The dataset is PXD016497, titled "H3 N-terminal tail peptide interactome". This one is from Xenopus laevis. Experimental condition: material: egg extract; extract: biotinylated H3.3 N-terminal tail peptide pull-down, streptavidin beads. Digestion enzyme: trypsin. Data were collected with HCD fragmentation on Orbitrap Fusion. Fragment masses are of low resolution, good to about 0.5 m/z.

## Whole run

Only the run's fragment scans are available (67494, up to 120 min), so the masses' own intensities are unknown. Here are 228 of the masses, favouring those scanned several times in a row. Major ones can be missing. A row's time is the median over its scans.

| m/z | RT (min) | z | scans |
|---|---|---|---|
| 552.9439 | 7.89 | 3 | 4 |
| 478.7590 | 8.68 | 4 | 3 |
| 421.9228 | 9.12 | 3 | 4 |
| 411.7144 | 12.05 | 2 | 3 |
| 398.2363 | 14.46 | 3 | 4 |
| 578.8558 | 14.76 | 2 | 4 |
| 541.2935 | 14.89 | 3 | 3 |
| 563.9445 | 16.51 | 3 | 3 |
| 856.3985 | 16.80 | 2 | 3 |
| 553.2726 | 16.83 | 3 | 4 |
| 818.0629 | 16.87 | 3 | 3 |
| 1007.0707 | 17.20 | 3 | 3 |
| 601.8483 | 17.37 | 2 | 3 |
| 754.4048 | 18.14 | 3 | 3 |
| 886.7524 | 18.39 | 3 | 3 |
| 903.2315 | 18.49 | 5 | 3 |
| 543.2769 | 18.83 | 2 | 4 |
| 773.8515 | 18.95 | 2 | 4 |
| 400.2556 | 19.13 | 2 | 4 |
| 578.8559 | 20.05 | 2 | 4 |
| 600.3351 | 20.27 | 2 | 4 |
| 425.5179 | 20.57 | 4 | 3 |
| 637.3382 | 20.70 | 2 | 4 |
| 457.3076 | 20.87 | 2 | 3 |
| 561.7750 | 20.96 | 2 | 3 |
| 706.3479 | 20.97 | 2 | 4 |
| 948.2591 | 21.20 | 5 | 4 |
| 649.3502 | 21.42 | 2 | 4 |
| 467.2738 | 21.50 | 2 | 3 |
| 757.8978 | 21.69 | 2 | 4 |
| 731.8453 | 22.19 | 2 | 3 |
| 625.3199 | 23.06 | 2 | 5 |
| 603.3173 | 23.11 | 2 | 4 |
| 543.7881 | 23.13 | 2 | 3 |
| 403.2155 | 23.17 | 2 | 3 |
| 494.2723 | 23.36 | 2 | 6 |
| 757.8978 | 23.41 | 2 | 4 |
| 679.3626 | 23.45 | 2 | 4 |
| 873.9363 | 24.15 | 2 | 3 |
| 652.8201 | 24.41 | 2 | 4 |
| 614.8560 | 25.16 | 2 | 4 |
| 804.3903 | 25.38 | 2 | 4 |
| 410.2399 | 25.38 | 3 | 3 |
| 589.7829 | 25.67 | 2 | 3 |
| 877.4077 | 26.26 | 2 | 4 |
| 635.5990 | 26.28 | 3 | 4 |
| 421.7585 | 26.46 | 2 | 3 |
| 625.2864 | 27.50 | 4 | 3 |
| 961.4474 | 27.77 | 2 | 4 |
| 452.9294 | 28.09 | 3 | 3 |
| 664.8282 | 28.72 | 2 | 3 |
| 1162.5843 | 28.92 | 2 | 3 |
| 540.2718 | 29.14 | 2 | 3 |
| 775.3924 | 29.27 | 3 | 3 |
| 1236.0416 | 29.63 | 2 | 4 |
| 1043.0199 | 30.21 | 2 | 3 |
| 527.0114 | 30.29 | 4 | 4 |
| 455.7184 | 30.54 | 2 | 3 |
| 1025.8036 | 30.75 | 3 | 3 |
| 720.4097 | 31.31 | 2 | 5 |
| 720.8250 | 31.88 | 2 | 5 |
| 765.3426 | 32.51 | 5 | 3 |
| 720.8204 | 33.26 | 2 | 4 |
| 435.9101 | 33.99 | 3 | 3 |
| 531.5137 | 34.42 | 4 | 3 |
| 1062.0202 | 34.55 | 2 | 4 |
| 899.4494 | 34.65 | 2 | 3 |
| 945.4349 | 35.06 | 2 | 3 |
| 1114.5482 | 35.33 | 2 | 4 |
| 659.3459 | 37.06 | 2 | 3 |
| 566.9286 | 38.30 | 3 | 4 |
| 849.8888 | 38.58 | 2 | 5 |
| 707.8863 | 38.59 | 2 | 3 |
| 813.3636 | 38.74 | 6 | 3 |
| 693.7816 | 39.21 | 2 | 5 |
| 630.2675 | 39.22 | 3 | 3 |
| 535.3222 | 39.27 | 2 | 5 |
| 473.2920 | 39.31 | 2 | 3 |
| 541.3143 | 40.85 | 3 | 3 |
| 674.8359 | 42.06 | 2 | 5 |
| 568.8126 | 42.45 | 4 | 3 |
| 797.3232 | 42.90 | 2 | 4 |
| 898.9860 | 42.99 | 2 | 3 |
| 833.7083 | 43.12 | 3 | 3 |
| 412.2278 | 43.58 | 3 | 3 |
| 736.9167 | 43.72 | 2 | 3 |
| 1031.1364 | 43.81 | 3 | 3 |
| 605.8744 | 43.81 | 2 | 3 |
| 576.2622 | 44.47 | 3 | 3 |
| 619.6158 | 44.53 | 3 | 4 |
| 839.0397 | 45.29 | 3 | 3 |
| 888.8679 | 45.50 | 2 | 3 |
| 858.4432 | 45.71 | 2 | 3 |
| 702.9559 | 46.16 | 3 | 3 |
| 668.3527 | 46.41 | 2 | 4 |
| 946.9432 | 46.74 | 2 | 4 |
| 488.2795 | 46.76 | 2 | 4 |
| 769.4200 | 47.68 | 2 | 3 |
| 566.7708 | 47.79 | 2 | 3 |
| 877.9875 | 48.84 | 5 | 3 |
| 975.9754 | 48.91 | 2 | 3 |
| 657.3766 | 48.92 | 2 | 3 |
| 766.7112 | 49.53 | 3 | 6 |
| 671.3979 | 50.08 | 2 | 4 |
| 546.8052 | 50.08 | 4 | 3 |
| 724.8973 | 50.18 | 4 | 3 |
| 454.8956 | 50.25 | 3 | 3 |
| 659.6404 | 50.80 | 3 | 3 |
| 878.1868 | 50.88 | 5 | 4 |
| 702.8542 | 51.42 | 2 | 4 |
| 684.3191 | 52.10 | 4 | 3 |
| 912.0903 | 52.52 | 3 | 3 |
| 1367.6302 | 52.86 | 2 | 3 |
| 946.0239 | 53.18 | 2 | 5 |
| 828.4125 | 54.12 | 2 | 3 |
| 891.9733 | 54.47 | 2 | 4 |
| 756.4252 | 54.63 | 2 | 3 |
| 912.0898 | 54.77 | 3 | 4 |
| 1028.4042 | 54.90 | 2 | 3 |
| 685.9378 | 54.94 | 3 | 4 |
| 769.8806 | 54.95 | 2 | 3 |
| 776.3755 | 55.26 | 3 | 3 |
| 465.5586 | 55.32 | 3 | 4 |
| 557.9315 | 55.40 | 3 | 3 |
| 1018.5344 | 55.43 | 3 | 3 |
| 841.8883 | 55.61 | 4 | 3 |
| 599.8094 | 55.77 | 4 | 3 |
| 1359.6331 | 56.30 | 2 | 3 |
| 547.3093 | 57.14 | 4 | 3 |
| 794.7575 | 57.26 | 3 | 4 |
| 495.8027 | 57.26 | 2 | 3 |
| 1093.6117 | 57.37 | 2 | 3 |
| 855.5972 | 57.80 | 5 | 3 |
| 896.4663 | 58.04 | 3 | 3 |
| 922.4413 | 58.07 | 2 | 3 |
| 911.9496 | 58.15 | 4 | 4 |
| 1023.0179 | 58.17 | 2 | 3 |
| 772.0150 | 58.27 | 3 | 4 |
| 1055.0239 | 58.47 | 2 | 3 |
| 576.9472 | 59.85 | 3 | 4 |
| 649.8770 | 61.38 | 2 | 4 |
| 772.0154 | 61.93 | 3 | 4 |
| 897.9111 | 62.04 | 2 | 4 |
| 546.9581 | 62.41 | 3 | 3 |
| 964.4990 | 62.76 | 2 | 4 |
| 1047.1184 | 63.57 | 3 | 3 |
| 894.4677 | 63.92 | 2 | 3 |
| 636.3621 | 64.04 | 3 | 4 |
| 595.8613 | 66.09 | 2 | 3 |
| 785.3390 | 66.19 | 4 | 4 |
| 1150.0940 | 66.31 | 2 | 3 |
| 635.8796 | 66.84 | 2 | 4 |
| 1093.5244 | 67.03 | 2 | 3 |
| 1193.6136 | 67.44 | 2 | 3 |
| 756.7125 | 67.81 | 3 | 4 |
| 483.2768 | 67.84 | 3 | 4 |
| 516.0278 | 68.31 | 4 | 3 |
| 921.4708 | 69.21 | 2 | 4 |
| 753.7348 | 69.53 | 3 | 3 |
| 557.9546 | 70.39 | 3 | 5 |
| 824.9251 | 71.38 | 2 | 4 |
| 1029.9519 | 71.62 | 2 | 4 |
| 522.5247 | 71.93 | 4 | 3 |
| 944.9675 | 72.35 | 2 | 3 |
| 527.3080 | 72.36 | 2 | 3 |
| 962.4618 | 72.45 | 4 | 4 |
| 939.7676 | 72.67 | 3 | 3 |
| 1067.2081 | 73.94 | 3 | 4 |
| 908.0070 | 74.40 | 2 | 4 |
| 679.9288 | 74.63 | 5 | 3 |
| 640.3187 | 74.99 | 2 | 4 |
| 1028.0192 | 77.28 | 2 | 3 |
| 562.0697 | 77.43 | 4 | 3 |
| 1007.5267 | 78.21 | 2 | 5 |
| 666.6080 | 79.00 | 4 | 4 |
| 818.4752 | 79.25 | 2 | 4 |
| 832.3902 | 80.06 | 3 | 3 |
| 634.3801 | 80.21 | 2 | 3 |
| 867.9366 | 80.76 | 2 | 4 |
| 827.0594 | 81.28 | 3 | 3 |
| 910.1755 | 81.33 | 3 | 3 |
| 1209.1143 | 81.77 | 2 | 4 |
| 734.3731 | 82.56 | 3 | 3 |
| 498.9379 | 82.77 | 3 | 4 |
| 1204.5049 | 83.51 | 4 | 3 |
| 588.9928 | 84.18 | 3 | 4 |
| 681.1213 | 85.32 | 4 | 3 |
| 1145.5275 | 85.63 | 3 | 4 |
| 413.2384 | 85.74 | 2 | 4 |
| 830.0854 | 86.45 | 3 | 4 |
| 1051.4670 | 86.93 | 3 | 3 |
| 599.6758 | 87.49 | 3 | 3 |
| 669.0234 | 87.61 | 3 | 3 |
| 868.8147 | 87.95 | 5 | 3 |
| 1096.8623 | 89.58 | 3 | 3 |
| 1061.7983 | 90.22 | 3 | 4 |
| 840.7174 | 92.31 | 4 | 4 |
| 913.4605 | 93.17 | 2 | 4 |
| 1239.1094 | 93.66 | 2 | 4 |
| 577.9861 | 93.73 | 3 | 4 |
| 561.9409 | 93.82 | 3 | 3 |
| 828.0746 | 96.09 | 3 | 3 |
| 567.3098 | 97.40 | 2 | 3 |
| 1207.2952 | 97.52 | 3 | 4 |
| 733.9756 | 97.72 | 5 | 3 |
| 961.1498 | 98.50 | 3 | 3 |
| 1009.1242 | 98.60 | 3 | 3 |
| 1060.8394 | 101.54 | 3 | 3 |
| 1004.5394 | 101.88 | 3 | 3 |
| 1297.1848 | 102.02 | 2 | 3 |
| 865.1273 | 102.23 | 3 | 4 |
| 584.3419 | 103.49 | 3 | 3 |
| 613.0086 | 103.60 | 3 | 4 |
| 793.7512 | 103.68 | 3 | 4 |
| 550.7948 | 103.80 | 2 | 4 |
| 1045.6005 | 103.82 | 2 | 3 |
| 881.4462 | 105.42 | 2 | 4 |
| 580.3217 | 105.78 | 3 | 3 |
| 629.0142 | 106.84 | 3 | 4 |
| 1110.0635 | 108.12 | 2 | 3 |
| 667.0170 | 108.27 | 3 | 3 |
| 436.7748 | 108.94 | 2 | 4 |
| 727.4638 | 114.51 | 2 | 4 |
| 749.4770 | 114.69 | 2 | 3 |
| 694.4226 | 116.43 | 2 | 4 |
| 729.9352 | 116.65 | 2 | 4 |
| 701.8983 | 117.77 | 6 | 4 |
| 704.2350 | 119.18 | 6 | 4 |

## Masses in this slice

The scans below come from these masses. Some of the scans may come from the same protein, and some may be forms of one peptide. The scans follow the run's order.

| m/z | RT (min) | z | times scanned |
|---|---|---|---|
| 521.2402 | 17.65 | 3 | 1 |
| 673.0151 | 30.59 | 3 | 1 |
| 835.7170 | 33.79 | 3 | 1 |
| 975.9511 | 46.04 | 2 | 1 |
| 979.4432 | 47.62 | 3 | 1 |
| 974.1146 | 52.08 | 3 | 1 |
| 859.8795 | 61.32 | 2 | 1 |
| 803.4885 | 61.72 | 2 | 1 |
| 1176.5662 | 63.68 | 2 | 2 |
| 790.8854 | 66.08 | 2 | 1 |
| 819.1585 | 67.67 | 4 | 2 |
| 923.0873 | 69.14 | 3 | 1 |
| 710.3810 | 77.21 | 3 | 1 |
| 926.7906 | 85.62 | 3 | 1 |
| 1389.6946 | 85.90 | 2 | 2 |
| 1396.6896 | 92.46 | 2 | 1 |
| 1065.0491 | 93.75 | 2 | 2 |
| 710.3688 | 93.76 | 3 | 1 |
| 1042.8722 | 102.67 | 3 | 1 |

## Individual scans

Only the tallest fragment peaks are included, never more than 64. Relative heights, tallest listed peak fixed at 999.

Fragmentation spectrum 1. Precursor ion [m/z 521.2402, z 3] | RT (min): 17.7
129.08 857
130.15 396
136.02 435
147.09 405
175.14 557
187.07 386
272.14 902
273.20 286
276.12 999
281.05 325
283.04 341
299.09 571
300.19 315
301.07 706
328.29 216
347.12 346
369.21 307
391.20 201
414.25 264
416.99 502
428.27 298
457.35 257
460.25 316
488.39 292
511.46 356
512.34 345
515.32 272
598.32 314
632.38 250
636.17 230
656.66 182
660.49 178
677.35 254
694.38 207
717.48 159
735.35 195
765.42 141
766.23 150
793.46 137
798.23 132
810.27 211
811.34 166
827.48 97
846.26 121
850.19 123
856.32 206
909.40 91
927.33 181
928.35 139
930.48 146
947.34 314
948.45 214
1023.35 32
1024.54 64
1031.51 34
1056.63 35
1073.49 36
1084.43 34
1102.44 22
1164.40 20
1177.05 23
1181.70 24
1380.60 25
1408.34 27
Ranking: {"QSVYHPDVNMDTR": 0.99}
Identified fragments:
276.12  y2
175.14  y1
136.02  Y immonium
460.25  b4-18
947.34  y8
515.32  parent-18^3
414.25  b7^2
636.17  y5
948.45  y8+i
810.27  b7-17
694.38  b12^2 or b6-18
391.20  y3
735.35  y6
717.48  y12^2
850.19  y7
827.48  b7
909.40  b8-17
1084.43  y9
1023.35  b9-17

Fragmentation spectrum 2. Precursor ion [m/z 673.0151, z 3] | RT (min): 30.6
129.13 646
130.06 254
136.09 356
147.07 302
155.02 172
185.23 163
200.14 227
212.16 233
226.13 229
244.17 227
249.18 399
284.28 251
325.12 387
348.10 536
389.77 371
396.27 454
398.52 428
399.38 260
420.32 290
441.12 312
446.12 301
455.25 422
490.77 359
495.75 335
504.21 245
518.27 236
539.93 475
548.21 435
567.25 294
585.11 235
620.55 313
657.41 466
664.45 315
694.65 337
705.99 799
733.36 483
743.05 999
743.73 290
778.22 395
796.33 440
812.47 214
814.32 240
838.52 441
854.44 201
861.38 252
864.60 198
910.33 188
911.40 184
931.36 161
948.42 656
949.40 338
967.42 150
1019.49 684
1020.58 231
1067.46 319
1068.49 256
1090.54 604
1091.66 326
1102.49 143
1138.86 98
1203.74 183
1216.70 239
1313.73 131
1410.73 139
Ranking: {"QAAAAATQTIAASQNASLSNK": 0.99}
Identified fragments:
1019.49  y10
948.42  y9
129.13  y1-18
1090.54  y11
348.10  y3
733.36  y7
838.52  y17^2
796.33  b9-18
548.21  y5
455.25  b10-18^2
325.12  b4-17
490.77  b11-18^2
949.40  y9+i
1091.66  y11+i
147.07  y1
567.25  b7-18
861.38  y8
814.32  b9
1020.58  y10+i
244.17  y2-17
200.14  b2
1203.74  y12
931.36  y9-17

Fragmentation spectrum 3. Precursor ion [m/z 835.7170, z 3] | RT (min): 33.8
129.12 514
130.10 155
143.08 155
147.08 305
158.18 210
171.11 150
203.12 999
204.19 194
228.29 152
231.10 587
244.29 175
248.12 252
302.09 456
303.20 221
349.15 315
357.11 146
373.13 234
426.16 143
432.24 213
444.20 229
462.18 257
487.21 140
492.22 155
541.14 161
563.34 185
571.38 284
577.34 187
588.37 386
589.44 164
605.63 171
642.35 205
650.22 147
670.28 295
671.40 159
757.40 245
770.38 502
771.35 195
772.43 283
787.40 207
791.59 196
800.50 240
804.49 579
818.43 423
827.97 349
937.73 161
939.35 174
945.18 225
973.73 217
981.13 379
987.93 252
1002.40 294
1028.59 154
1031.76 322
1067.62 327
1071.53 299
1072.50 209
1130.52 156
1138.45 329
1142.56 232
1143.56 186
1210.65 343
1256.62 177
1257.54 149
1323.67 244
Ranking: {"MVAAATSNLCESANASVQGHASEEK": 0.99}
Identified fragments:
203.12  a2
231.10  b2
129.12  y1-18
302.09  b3
981.13  y19^2
1138.45  y23^2
1031.76  y20^2
147.08  y1
1071.53  y10
772.43  y15^2
757.40  y7
373.13  b4
1142.56  y11
444.20  b5
1072.50  y10+i
1143.56  y11+i
563.34  y5
1256.62  y12
937.73  y18^2
492.22  y4
1257.54  y12+i
426.16  b5-18

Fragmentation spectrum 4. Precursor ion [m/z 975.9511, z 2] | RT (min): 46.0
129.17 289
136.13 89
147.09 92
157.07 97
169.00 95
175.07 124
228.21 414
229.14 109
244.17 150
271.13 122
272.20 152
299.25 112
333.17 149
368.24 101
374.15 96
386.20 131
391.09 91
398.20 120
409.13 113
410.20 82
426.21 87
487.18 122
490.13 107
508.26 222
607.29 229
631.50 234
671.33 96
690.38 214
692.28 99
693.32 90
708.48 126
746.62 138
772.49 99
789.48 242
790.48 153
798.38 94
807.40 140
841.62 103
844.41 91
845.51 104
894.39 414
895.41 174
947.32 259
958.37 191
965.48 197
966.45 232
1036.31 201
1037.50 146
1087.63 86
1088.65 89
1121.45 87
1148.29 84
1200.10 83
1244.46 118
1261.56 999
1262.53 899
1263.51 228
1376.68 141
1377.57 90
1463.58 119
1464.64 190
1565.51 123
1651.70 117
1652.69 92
Ranking: {"GVAASTSDPQAASDMLDSAR with an M+1 precursor": 0.99}
Identified fragments:
1261.56  y12
1262.53  y12+i
228.21  b3
894.39  y8
129.17  a2
631.50  y12^2
966.45  parent-18^2
965.48  y9
895.41  y8+i
333.17  y3
1376.68  y13
807.40  y7
386.20  b5
175.07  y1
271.13  a4
487.18  b6
1463.58  y14
1651.70  y16
299.25  b4
368.24  b5-18
692.28  y6
157.07  b2
671.33  b8-18
1652.69  y16+i
1377.57  y13+i

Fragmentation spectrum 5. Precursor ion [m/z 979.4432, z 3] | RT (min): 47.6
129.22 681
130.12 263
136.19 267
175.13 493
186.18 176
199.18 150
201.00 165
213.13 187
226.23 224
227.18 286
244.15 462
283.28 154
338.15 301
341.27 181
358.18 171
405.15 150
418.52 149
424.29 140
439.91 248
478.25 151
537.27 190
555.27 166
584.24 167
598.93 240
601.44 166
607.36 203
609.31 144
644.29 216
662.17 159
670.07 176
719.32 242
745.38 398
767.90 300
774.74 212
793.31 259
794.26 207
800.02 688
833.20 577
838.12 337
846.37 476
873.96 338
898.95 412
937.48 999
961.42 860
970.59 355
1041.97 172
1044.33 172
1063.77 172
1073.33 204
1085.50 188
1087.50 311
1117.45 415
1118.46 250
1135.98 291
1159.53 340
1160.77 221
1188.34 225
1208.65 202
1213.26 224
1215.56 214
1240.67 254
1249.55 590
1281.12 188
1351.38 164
Ranking: {"SGSSGPETFNVGSMPSAQQQLTTGQM(ox)HR": 0.90}
Identified fragments:
937.48  y17^2
800.02  y14^2
175.13  y1
846.37  y7
1117.45  y20^2
745.38  y6
1087.50  y9
644.29  y5
1215.56  y10
1281.12  y23^2
670.07  b14^2
1044.33  y19^2
358.18  b5-18
584.24  b7-18

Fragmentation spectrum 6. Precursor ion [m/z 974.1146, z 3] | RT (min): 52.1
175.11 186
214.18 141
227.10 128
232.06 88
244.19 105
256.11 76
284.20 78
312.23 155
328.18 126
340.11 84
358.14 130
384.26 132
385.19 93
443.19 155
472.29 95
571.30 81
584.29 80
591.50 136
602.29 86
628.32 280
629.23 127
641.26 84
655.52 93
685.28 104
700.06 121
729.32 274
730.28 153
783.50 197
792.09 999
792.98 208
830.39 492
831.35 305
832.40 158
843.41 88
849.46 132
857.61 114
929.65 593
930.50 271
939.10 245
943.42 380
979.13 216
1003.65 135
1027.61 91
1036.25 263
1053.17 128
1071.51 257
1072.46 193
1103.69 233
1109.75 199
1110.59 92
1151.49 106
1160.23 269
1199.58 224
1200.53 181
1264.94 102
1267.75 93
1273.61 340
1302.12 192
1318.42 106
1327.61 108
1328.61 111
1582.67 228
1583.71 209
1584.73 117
Relative to scan 5, this peptide measures about 15.99 Da lighter. The peaks in common include that scan's y1. Shifted by that mass: that scan's y5 to 628.32, y6 to 729.32, y7 to 830.39, y9 to 1071.51, y10 to 1199.58.
Ranking: {"SGSSGPETFNVGSMPSAQQQLTTGQMHR": 0.99}
Identified fragments:
792.09  y14^2
929.65  y17^2
830.39  y7
943.42  y8
831.35  y7+i
628.32  y5
729.32  y6
1160.23  y21^2
1036.25  y19^2
1071.51  y9
1582.67  y14
1199.58  y10
979.13  y18^2
1583.71  y14+i
1109.75  y20^2
1072.46  y9+i
175.11  y1
1200.53  y10+i
443.19  y3
312.23  y2
730.28  y6+i
358.14  b5-18
629.23  y5+i
700.06  y12^2
857.61  y15^2
1328.61  y11+i
1327.61  y11
685.28  b8-18
472.29  y8^2
232.06  b3
602.29  b7
571.30  y4
584.29  b7-18

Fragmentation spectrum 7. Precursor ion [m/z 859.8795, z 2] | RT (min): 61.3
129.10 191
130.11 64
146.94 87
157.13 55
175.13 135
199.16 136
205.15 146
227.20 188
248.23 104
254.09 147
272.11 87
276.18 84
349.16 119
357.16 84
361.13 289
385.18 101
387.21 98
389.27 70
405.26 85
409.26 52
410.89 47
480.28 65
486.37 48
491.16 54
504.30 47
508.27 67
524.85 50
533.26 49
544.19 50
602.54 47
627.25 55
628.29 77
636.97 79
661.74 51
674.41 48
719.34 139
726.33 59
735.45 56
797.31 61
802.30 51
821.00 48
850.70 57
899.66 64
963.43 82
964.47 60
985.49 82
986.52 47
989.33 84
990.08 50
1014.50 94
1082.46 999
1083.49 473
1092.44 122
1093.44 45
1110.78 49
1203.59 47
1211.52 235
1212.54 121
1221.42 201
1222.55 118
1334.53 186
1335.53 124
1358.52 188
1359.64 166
Ranking: {"TMQFEPSTAVYDACR": 0.99}
Identified fragments:
1082.46  y10
1083.49  y10+i
361.13  b3
1211.52  y11
1358.52  y12
1359.64  y12+i
205.15  a2
175.13  y1
1092.44  b10
1212.54  y11+i
349.16  y3
985.49  y9
508.27  b4
480.28  a4
797.31  y7
726.33  y6
157.13  y1-18
627.25  y5
491.16  b4-17
986.52  y9+i
1093.44  b10+i

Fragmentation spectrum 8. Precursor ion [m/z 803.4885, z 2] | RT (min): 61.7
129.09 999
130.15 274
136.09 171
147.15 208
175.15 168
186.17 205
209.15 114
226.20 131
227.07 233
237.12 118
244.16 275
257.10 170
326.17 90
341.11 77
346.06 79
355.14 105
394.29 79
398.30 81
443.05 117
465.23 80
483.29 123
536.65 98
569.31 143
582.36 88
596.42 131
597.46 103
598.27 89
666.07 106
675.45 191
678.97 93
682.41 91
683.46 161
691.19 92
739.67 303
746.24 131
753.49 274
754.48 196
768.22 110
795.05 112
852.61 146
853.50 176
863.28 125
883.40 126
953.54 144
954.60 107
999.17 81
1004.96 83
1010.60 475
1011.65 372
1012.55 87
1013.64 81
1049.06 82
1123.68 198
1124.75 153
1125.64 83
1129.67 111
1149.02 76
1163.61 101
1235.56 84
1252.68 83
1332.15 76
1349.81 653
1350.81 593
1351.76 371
Ranking: {"AGKPELGTVALPAIIR": 0.99}
Identified fragments:
129.09  b2
1349.81  y13
1350.81  y13+i
1010.60  y10
1011.65  y10+i
739.67  y14^2
753.49  y7
1123.68  y11
675.45  y13^2
853.50  b9
257.10  b3
175.15  y1
1124.75  y11+i
852.61  y8
953.54  y9
569.31  y5
596.42  b6
483.29  b5
768.22  y15^2
954.60  y9+i
682.41  y6
326.17  a4
1252.68  y12
465.23  b5-18

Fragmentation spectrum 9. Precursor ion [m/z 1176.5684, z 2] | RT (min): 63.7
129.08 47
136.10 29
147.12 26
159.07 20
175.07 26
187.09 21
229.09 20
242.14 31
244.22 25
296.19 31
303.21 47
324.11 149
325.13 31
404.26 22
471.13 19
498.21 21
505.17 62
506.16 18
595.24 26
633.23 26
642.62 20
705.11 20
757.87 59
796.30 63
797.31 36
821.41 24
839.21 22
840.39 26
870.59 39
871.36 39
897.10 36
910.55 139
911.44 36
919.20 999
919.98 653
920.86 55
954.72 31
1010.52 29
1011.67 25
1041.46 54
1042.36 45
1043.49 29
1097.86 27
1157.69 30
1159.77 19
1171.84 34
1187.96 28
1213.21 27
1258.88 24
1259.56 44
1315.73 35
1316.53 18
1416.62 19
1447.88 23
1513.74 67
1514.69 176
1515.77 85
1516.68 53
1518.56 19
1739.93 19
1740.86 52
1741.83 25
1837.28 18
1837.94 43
Ranking: {"LDEGTPPEPTGTFVDYQTTGVK": 0.99}
Identified fragments:
919.20  y17^2
1513.74  y14
796.30  y7
505.17  y5
303.21  y3
129.08  y1-18
870.59  y16^2
911.44  y8
797.31  y7+i
1315.73  y12
1157.69  y10
136.10  Y immonium
1010.52  y9
595.24  b6-18
147.12  y1
633.23  y6
821.41  b8-18
404.26  y4
498.21  b5-18
1739.93  y16
506.16  y5+i

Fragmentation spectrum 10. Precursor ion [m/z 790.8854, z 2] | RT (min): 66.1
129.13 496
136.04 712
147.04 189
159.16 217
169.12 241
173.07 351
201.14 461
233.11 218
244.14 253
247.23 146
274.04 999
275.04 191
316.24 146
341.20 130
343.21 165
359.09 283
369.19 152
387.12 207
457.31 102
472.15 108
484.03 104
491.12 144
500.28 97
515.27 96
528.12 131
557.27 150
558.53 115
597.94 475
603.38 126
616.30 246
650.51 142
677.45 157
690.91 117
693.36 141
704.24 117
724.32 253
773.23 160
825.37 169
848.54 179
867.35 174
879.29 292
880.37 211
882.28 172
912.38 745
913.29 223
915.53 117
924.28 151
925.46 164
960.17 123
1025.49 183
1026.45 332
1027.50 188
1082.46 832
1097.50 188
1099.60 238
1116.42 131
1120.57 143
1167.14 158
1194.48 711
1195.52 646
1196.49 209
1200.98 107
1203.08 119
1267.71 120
Ranking: {"TGDLPAFGECVSVASK": 0.99}
Identified fragments:
274.04  b3
1194.48  y12
1195.52  y12+i
129.13  y1-18
597.94  y12^2
1026.45  y10
879.29  y9
359.09  a4
159.16  b2
880.37  y9+i
387.12  b4
147.04  y1
1097.50  y11
1027.50  y10+i
369.19  b4-18
491.12  y5
693.36  y7

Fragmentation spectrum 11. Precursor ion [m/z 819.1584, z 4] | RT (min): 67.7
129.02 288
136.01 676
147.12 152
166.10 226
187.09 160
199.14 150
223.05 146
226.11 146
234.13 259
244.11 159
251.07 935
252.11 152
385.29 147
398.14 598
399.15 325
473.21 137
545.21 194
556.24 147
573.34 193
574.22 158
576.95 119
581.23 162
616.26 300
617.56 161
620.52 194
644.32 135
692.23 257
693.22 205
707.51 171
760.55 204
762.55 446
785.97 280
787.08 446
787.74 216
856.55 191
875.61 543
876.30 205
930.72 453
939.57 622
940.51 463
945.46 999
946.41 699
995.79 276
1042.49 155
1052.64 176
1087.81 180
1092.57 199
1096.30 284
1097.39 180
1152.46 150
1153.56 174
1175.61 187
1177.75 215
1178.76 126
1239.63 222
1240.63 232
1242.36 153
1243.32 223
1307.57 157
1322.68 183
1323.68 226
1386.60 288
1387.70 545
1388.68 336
Ranking: {"IGITNYEEYSLIQETMEEKKEEPTGTLK": 0.90}
Identified fragments:
136.01  Y immonium
939.57  y16^2
875.61  y15^2
616.26  y6
129.02  y1-18
1096.30  y19^2
1177.75  y20^2
760.55  y13^2
1052.64  y18^2
1153.56  b10-17
1242.36  y21^2
147.12  y1
1152.46  b10-18
385.29  b4
644.32  b6-18

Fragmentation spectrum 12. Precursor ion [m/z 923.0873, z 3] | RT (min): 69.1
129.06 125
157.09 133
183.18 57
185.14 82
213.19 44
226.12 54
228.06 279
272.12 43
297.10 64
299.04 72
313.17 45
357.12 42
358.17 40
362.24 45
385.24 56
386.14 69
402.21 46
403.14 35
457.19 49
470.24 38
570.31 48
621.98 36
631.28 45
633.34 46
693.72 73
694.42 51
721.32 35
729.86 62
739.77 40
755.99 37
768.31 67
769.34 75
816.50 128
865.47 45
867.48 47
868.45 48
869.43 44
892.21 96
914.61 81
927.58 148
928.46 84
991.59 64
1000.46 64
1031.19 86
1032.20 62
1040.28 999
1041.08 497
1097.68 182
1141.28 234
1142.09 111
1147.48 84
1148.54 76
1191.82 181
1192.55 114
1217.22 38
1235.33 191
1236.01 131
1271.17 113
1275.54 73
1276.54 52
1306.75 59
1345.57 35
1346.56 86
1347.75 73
Ranking: {"GVAASTSDPQAASDMLDSARDVMEGSAK": 0.99}
Identified fragments:
1040.28  y20^2
228.06  b3
1141.28  y22^2
1235.33  y24^2
1097.68  y21^2
1191.82  y23^2
927.58  y18^2
157.09  b2
129.06  a2 or y1-18
892.21  y17^2
1031.19  y20-18^2
1346.56  y27-18^2
914.61  b10
1275.54  b26^2
299.04  b4
386.14  b5
768.31  b9-18
991.59  y19^2
633.34  y12^2
362.24  y4
721.32  y7

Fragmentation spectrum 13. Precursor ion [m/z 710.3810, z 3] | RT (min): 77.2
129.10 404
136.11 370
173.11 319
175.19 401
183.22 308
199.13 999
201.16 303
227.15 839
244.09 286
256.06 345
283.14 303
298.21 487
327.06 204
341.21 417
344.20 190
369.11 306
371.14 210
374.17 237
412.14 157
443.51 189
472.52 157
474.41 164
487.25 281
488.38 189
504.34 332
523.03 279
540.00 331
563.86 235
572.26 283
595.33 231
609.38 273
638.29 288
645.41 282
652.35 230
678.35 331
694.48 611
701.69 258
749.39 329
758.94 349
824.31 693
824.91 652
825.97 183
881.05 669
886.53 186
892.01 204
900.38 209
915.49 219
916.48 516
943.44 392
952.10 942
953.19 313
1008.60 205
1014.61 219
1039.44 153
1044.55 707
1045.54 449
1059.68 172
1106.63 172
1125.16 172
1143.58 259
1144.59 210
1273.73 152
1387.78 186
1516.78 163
Ranking: {"LLAALMEDEVGSGDKLLGAAR": 0.99}
Identified fragments:
199.13  a2
952.10  y19^2
227.15  b2
1044.55  y11
824.31  y16^2
881.05  y17^2
694.48  y14^2
916.48  y18^2
298.21  b3
1045.54  y11+i
175.19  y1
758.94  y15^2
369.11  b4
244.09  y5^2
572.26  y12^2 or b11^2
487.25  y5
523.03  y11^2
1143.58  y12
701.69  b14^2
374.17  y4
595.33  b6-18
1144.59  y12+i
900.38  y9
1008.60  y20^2
1387.78  y14
1516.78  y15

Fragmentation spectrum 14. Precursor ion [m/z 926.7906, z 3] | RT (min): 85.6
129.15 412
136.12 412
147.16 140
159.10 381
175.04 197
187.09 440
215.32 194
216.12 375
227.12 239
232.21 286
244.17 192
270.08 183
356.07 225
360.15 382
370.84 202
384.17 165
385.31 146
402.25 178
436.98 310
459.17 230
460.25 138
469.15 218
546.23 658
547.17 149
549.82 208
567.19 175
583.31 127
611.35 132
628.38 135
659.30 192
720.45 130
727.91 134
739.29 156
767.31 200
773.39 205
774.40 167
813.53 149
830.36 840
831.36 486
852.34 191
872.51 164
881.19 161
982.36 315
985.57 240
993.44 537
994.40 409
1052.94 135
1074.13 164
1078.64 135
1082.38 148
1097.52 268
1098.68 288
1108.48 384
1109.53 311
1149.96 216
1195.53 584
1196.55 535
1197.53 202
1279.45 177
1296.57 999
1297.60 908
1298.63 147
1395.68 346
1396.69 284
Ranking: {"SVTNPEELGGLASQVTSDYGNLSVQGR": 0.99}
Identified fragments:
1296.57  y12
1297.60  y12+i
830.36  y8
546.23  y5
1195.53  y11
993.44  y9
1196.55  y11+i
831.36  y8+i
187.09  b2
136.12  Y immonium
994.40  y9+i
1108.48  y10
360.15  y3
159.10  a2
1395.68  y13
1109.53  y10+i
232.21  y2
1396.69  y13+i
1097.52  b11
459.17  y4
773.39  y7
175.04  y1
659.30  y6
852.34  b8-18
270.08  b3-18
402.25  b4
384.17  b4-18
739.29  b7-18
547.17  y5+i
628.38  b13^2 or b6

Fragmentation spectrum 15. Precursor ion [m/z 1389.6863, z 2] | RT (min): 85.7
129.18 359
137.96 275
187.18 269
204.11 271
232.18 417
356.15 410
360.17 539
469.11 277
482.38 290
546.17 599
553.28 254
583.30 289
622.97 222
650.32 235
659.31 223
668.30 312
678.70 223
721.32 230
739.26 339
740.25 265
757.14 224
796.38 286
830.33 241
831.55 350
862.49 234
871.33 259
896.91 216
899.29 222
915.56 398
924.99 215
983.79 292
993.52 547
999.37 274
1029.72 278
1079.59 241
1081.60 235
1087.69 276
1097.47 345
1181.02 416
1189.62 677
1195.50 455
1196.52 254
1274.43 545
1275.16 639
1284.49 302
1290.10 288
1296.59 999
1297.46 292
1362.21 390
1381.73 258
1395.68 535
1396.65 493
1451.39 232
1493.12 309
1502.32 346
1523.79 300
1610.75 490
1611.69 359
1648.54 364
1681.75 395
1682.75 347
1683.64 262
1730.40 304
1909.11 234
The same neutral mass as scan 14, at another charge and at about the same time. The peaks in common include that scan's y3, y5, y6, y8, y9, y11, y12 and y13.
Ranking: {"SVTNPEELGGLASQVTSDYGNLSVQGR": 0.99}
Identified fragments:
1296.59  y12
546.17  y5
993.52  y9
360.17  y3
1395.68  y13
1396.65  y13+i
1610.75  y15
1195.50  y11
232.18  y2
1681.75  y16
1611.69  y15+i
1682.75  y16+i
1097.47  b11
739.26  b7-18
1523.79  y14
1297.46  y12+i
187.18  b2
1196.52  y11+i
1079.59  b11-18
830.33  y8
1909.11  y19
757.14  b7
659.31  y6

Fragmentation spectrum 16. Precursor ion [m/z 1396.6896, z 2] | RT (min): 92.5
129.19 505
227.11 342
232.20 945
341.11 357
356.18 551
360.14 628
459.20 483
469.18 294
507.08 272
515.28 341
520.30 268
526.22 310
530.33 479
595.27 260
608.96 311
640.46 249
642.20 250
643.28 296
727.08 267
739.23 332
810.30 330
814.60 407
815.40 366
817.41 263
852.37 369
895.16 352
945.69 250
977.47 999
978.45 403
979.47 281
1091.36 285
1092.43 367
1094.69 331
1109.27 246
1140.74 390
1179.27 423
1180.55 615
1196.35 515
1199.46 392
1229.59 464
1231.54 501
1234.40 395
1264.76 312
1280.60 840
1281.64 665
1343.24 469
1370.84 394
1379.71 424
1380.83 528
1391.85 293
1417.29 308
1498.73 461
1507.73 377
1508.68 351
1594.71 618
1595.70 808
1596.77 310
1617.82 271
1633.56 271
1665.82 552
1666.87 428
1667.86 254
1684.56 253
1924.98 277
Ranking: {"SVTNPEELGSLASQVTSDYGNLAVQGR": 0.99}
Identified fragments:
977.47  y9
232.20  y2
1280.60  y12
1281.64  y12+i
360.14  y3
1594.71  y15
1180.55  b12-18
1665.82  y16
1196.35  y23^2
459.20  y4
530.33  y5
1666.87  y16+i
1379.71  y13
814.60  y8
978.45  y9+i
1507.73  y14
852.37  b8-18
1092.43  y10
1508.68  y14+i
739.23  b7-18
643.28  y6

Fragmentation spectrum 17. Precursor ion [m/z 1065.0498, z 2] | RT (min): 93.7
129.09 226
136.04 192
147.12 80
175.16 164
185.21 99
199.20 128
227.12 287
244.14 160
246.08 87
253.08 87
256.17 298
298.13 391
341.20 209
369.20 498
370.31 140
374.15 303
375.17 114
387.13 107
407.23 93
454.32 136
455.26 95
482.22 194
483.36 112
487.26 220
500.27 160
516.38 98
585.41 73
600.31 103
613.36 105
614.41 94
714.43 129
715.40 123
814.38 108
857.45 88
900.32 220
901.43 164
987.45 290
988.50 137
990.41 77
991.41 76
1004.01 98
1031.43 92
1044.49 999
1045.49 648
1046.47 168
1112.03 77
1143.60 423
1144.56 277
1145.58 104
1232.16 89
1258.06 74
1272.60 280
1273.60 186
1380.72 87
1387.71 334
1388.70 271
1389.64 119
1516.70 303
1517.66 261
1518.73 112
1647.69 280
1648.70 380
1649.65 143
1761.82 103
Ranking: {"LLAALMEDEVGSGENLLGAAR": 0.99}
Identified fragments:
1044.49  y11
1045.49  y11+i
369.20  b4
1143.60  y12
298.13  b3
1387.71  y14
374.15  y4
1516.70  y15
987.45  y10
227.12  b2
1272.60  y13
1647.69  y16
1144.56  y12+i
1388.70  y14+i
1517.66  y15+i
900.32  y9
487.26  y5
341.20  a4
482.22  b5
1273.60  y13+i
175.16  y1
370.31  b4+i
988.50  y10+i
454.32  a5
714.43  y7
199.20  a2
613.36  b6
600.31  y6
857.45  b8
246.08  y2
585.41  a6

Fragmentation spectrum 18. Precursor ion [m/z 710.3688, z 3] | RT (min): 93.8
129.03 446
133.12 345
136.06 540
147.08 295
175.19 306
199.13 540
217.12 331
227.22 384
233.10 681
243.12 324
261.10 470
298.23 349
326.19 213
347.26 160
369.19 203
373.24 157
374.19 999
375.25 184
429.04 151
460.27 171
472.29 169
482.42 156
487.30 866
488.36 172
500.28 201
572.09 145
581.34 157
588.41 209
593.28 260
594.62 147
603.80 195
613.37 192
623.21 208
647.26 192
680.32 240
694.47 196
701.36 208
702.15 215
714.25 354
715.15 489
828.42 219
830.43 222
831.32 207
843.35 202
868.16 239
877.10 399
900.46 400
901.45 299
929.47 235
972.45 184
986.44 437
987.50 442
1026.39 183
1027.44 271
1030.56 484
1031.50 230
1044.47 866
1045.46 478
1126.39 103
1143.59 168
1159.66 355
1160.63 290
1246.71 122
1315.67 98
Same neutral mass as scan 17, in a different charge state and at about the same time. The peaks in common include that scan's y1, y4, y5, y7, y9, y10, y11 and y12.
Ranking: {"LLAALMEDEVGSGENLLGAAR": 0.99}
Identified fragments:
374.19  y4
1044.47  y11
487.30  y5
199.13  a2
1045.46  y11+i
987.50  y10
986.44  b9
900.46  y9
227.22  b2
714.25  y7
298.23  b3
175.19  y1
369.19  b4
843.35  y8
694.47  y14^2
613.37  b6
375.25  y4+i
488.36  y5+i
1143.59  y12
482.42  b5
572.09  b11^2 or y12^2

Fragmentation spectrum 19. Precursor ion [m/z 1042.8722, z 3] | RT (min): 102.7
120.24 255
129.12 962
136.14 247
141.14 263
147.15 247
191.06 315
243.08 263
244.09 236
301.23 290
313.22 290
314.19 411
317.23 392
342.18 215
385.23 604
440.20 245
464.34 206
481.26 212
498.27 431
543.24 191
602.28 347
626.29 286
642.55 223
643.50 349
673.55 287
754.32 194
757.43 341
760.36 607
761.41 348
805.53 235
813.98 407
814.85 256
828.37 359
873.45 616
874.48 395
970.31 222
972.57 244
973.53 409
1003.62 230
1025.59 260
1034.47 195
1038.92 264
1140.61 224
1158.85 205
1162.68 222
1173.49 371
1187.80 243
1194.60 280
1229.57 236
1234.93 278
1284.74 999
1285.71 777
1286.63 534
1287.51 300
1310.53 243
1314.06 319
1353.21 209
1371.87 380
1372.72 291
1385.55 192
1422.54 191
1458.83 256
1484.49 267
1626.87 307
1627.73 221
Ranking: {"ANQAIQMACQNLVDPASSPSQVLSAATIVAK": 0.99}
Identified fragments:
1284.74  y13
129.12  y1-18
1285.71  y13+i
873.45  y9
760.36  y8
385.23  b4
498.27  b5
314.19  b3
813.98  y17^2
874.48  y9+i
317.23  y3
1371.87  y14 or y27^2
1173.49  b11
828.37  b8
761.41  y8+i
602.28  y6
757.43  b7
1626.87  y17
673.55  y7
626.29  b6
1025.59  y21-18^2
1458.83  y15
147.15  y1
972.57  y10
1187.80  y12
970.31  b19^2
1627.73  y17+i
481.26  b5-17
1034.47  y21^2
1385.55  b13

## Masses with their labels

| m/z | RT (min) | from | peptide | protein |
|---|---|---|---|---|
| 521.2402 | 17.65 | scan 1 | QSVYHPDVNMDTR | Talin-2 isoform X1 (A0A8J1MMB4) |
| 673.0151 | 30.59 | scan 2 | QAAAAATQTIAASQNASLSNK | Talin-2 isoform X1 (A0A8J1MMB4) |
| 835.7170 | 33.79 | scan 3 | MVAAATSNLCESANASVQGHASEEK | Talin-2 isoform X1 (A0A8J1MMB4) |
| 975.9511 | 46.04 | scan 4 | GVAASTSDPQAASDMLDSAR with an M+1 precursor | Talin-2 isoform X1 (A0A8J1MMB4) |
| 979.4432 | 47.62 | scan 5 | SGSSGPETFNVGSMPSAQQQLTTGQM(ox)HR | Talin-2 isoform X1 (A0A8J1MMB4) |
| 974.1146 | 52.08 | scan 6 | SGSSGPETFNVGSMPSAQQQLTTGQMHR | Talin-2 isoform X1 (A0A8J1MMB4) |
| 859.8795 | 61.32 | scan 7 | TMQFEPSTAVYDACR | Talin-2 isoform X1 (A0A8J1MMB4) |
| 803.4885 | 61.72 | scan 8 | AGKPELGTVALPAIIR | a variant or close relative of Talin-2 isoform X1 (A0A8J1MMB4) |
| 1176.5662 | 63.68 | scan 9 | LDEGTPPEPTGTFVDYQTTGVK | Talin-2 isoform X1 (A0A8J1MMB4) |
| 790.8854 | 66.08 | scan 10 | TGDLPAFGECVSVASK | Talin-2 isoform X1 (A0A8J1MMB4) |
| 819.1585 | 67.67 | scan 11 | IGITNYEEYSLIQETMEEKKEEPTGTLK | a variant or close relative of Talin-2 isoform X1 (A0A8J1MMB4) |
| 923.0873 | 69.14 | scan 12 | GVAASTSDPQAASDMLDSARDVMEGSAK | Talin-2 isoform X1 (A0A8J1MMB4) |
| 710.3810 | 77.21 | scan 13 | LLAALMEDEVGSGDKLLGAAR | Talin-2 isoform X1 (A0A8J1MMB4) |
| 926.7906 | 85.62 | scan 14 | SVTNPEELGGLASQVTSDYGNLSVQGR | Talin-2 isoform X1 (A0A8J1MMB4) |
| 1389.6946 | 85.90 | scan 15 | SVTNPEELGGLASQVTSDYGNLSVQGR | Talin-2 isoform X1 (A0A8J1MMB4) |
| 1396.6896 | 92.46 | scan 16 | SVTNPEELGSLASQVTSDYGNLAVQGR | a variant or close relative of Talin-2 isoform X1 (A0A8J1MMB4) |
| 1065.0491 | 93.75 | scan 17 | LLAALMEDEVGSGENLLGAAR | a variant or close relative of Talin-2 isoform X1 (A0A8J1MMB4) |
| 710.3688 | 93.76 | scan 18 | LLAALMEDEVGSGENLLGAAR | a variant or close relative of Talin-2 isoform X1 (A0A8J1MMB4) |
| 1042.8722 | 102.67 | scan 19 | ANQAIQMACQNLVDPASSPSQVLSAATIVAK | Talin-2 isoform X1 (A0A8J1MMB4) |

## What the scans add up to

- Scans 1, 2, 3, 4, 5, 6, 7, 8, 9, 10, 11, 12, 13, 14, 15, 16, 17, 18 and 19: 16 peptides of Talin-2 isoform X1 (LOC108711290, A0A8J1MMB4) or of its close relatives.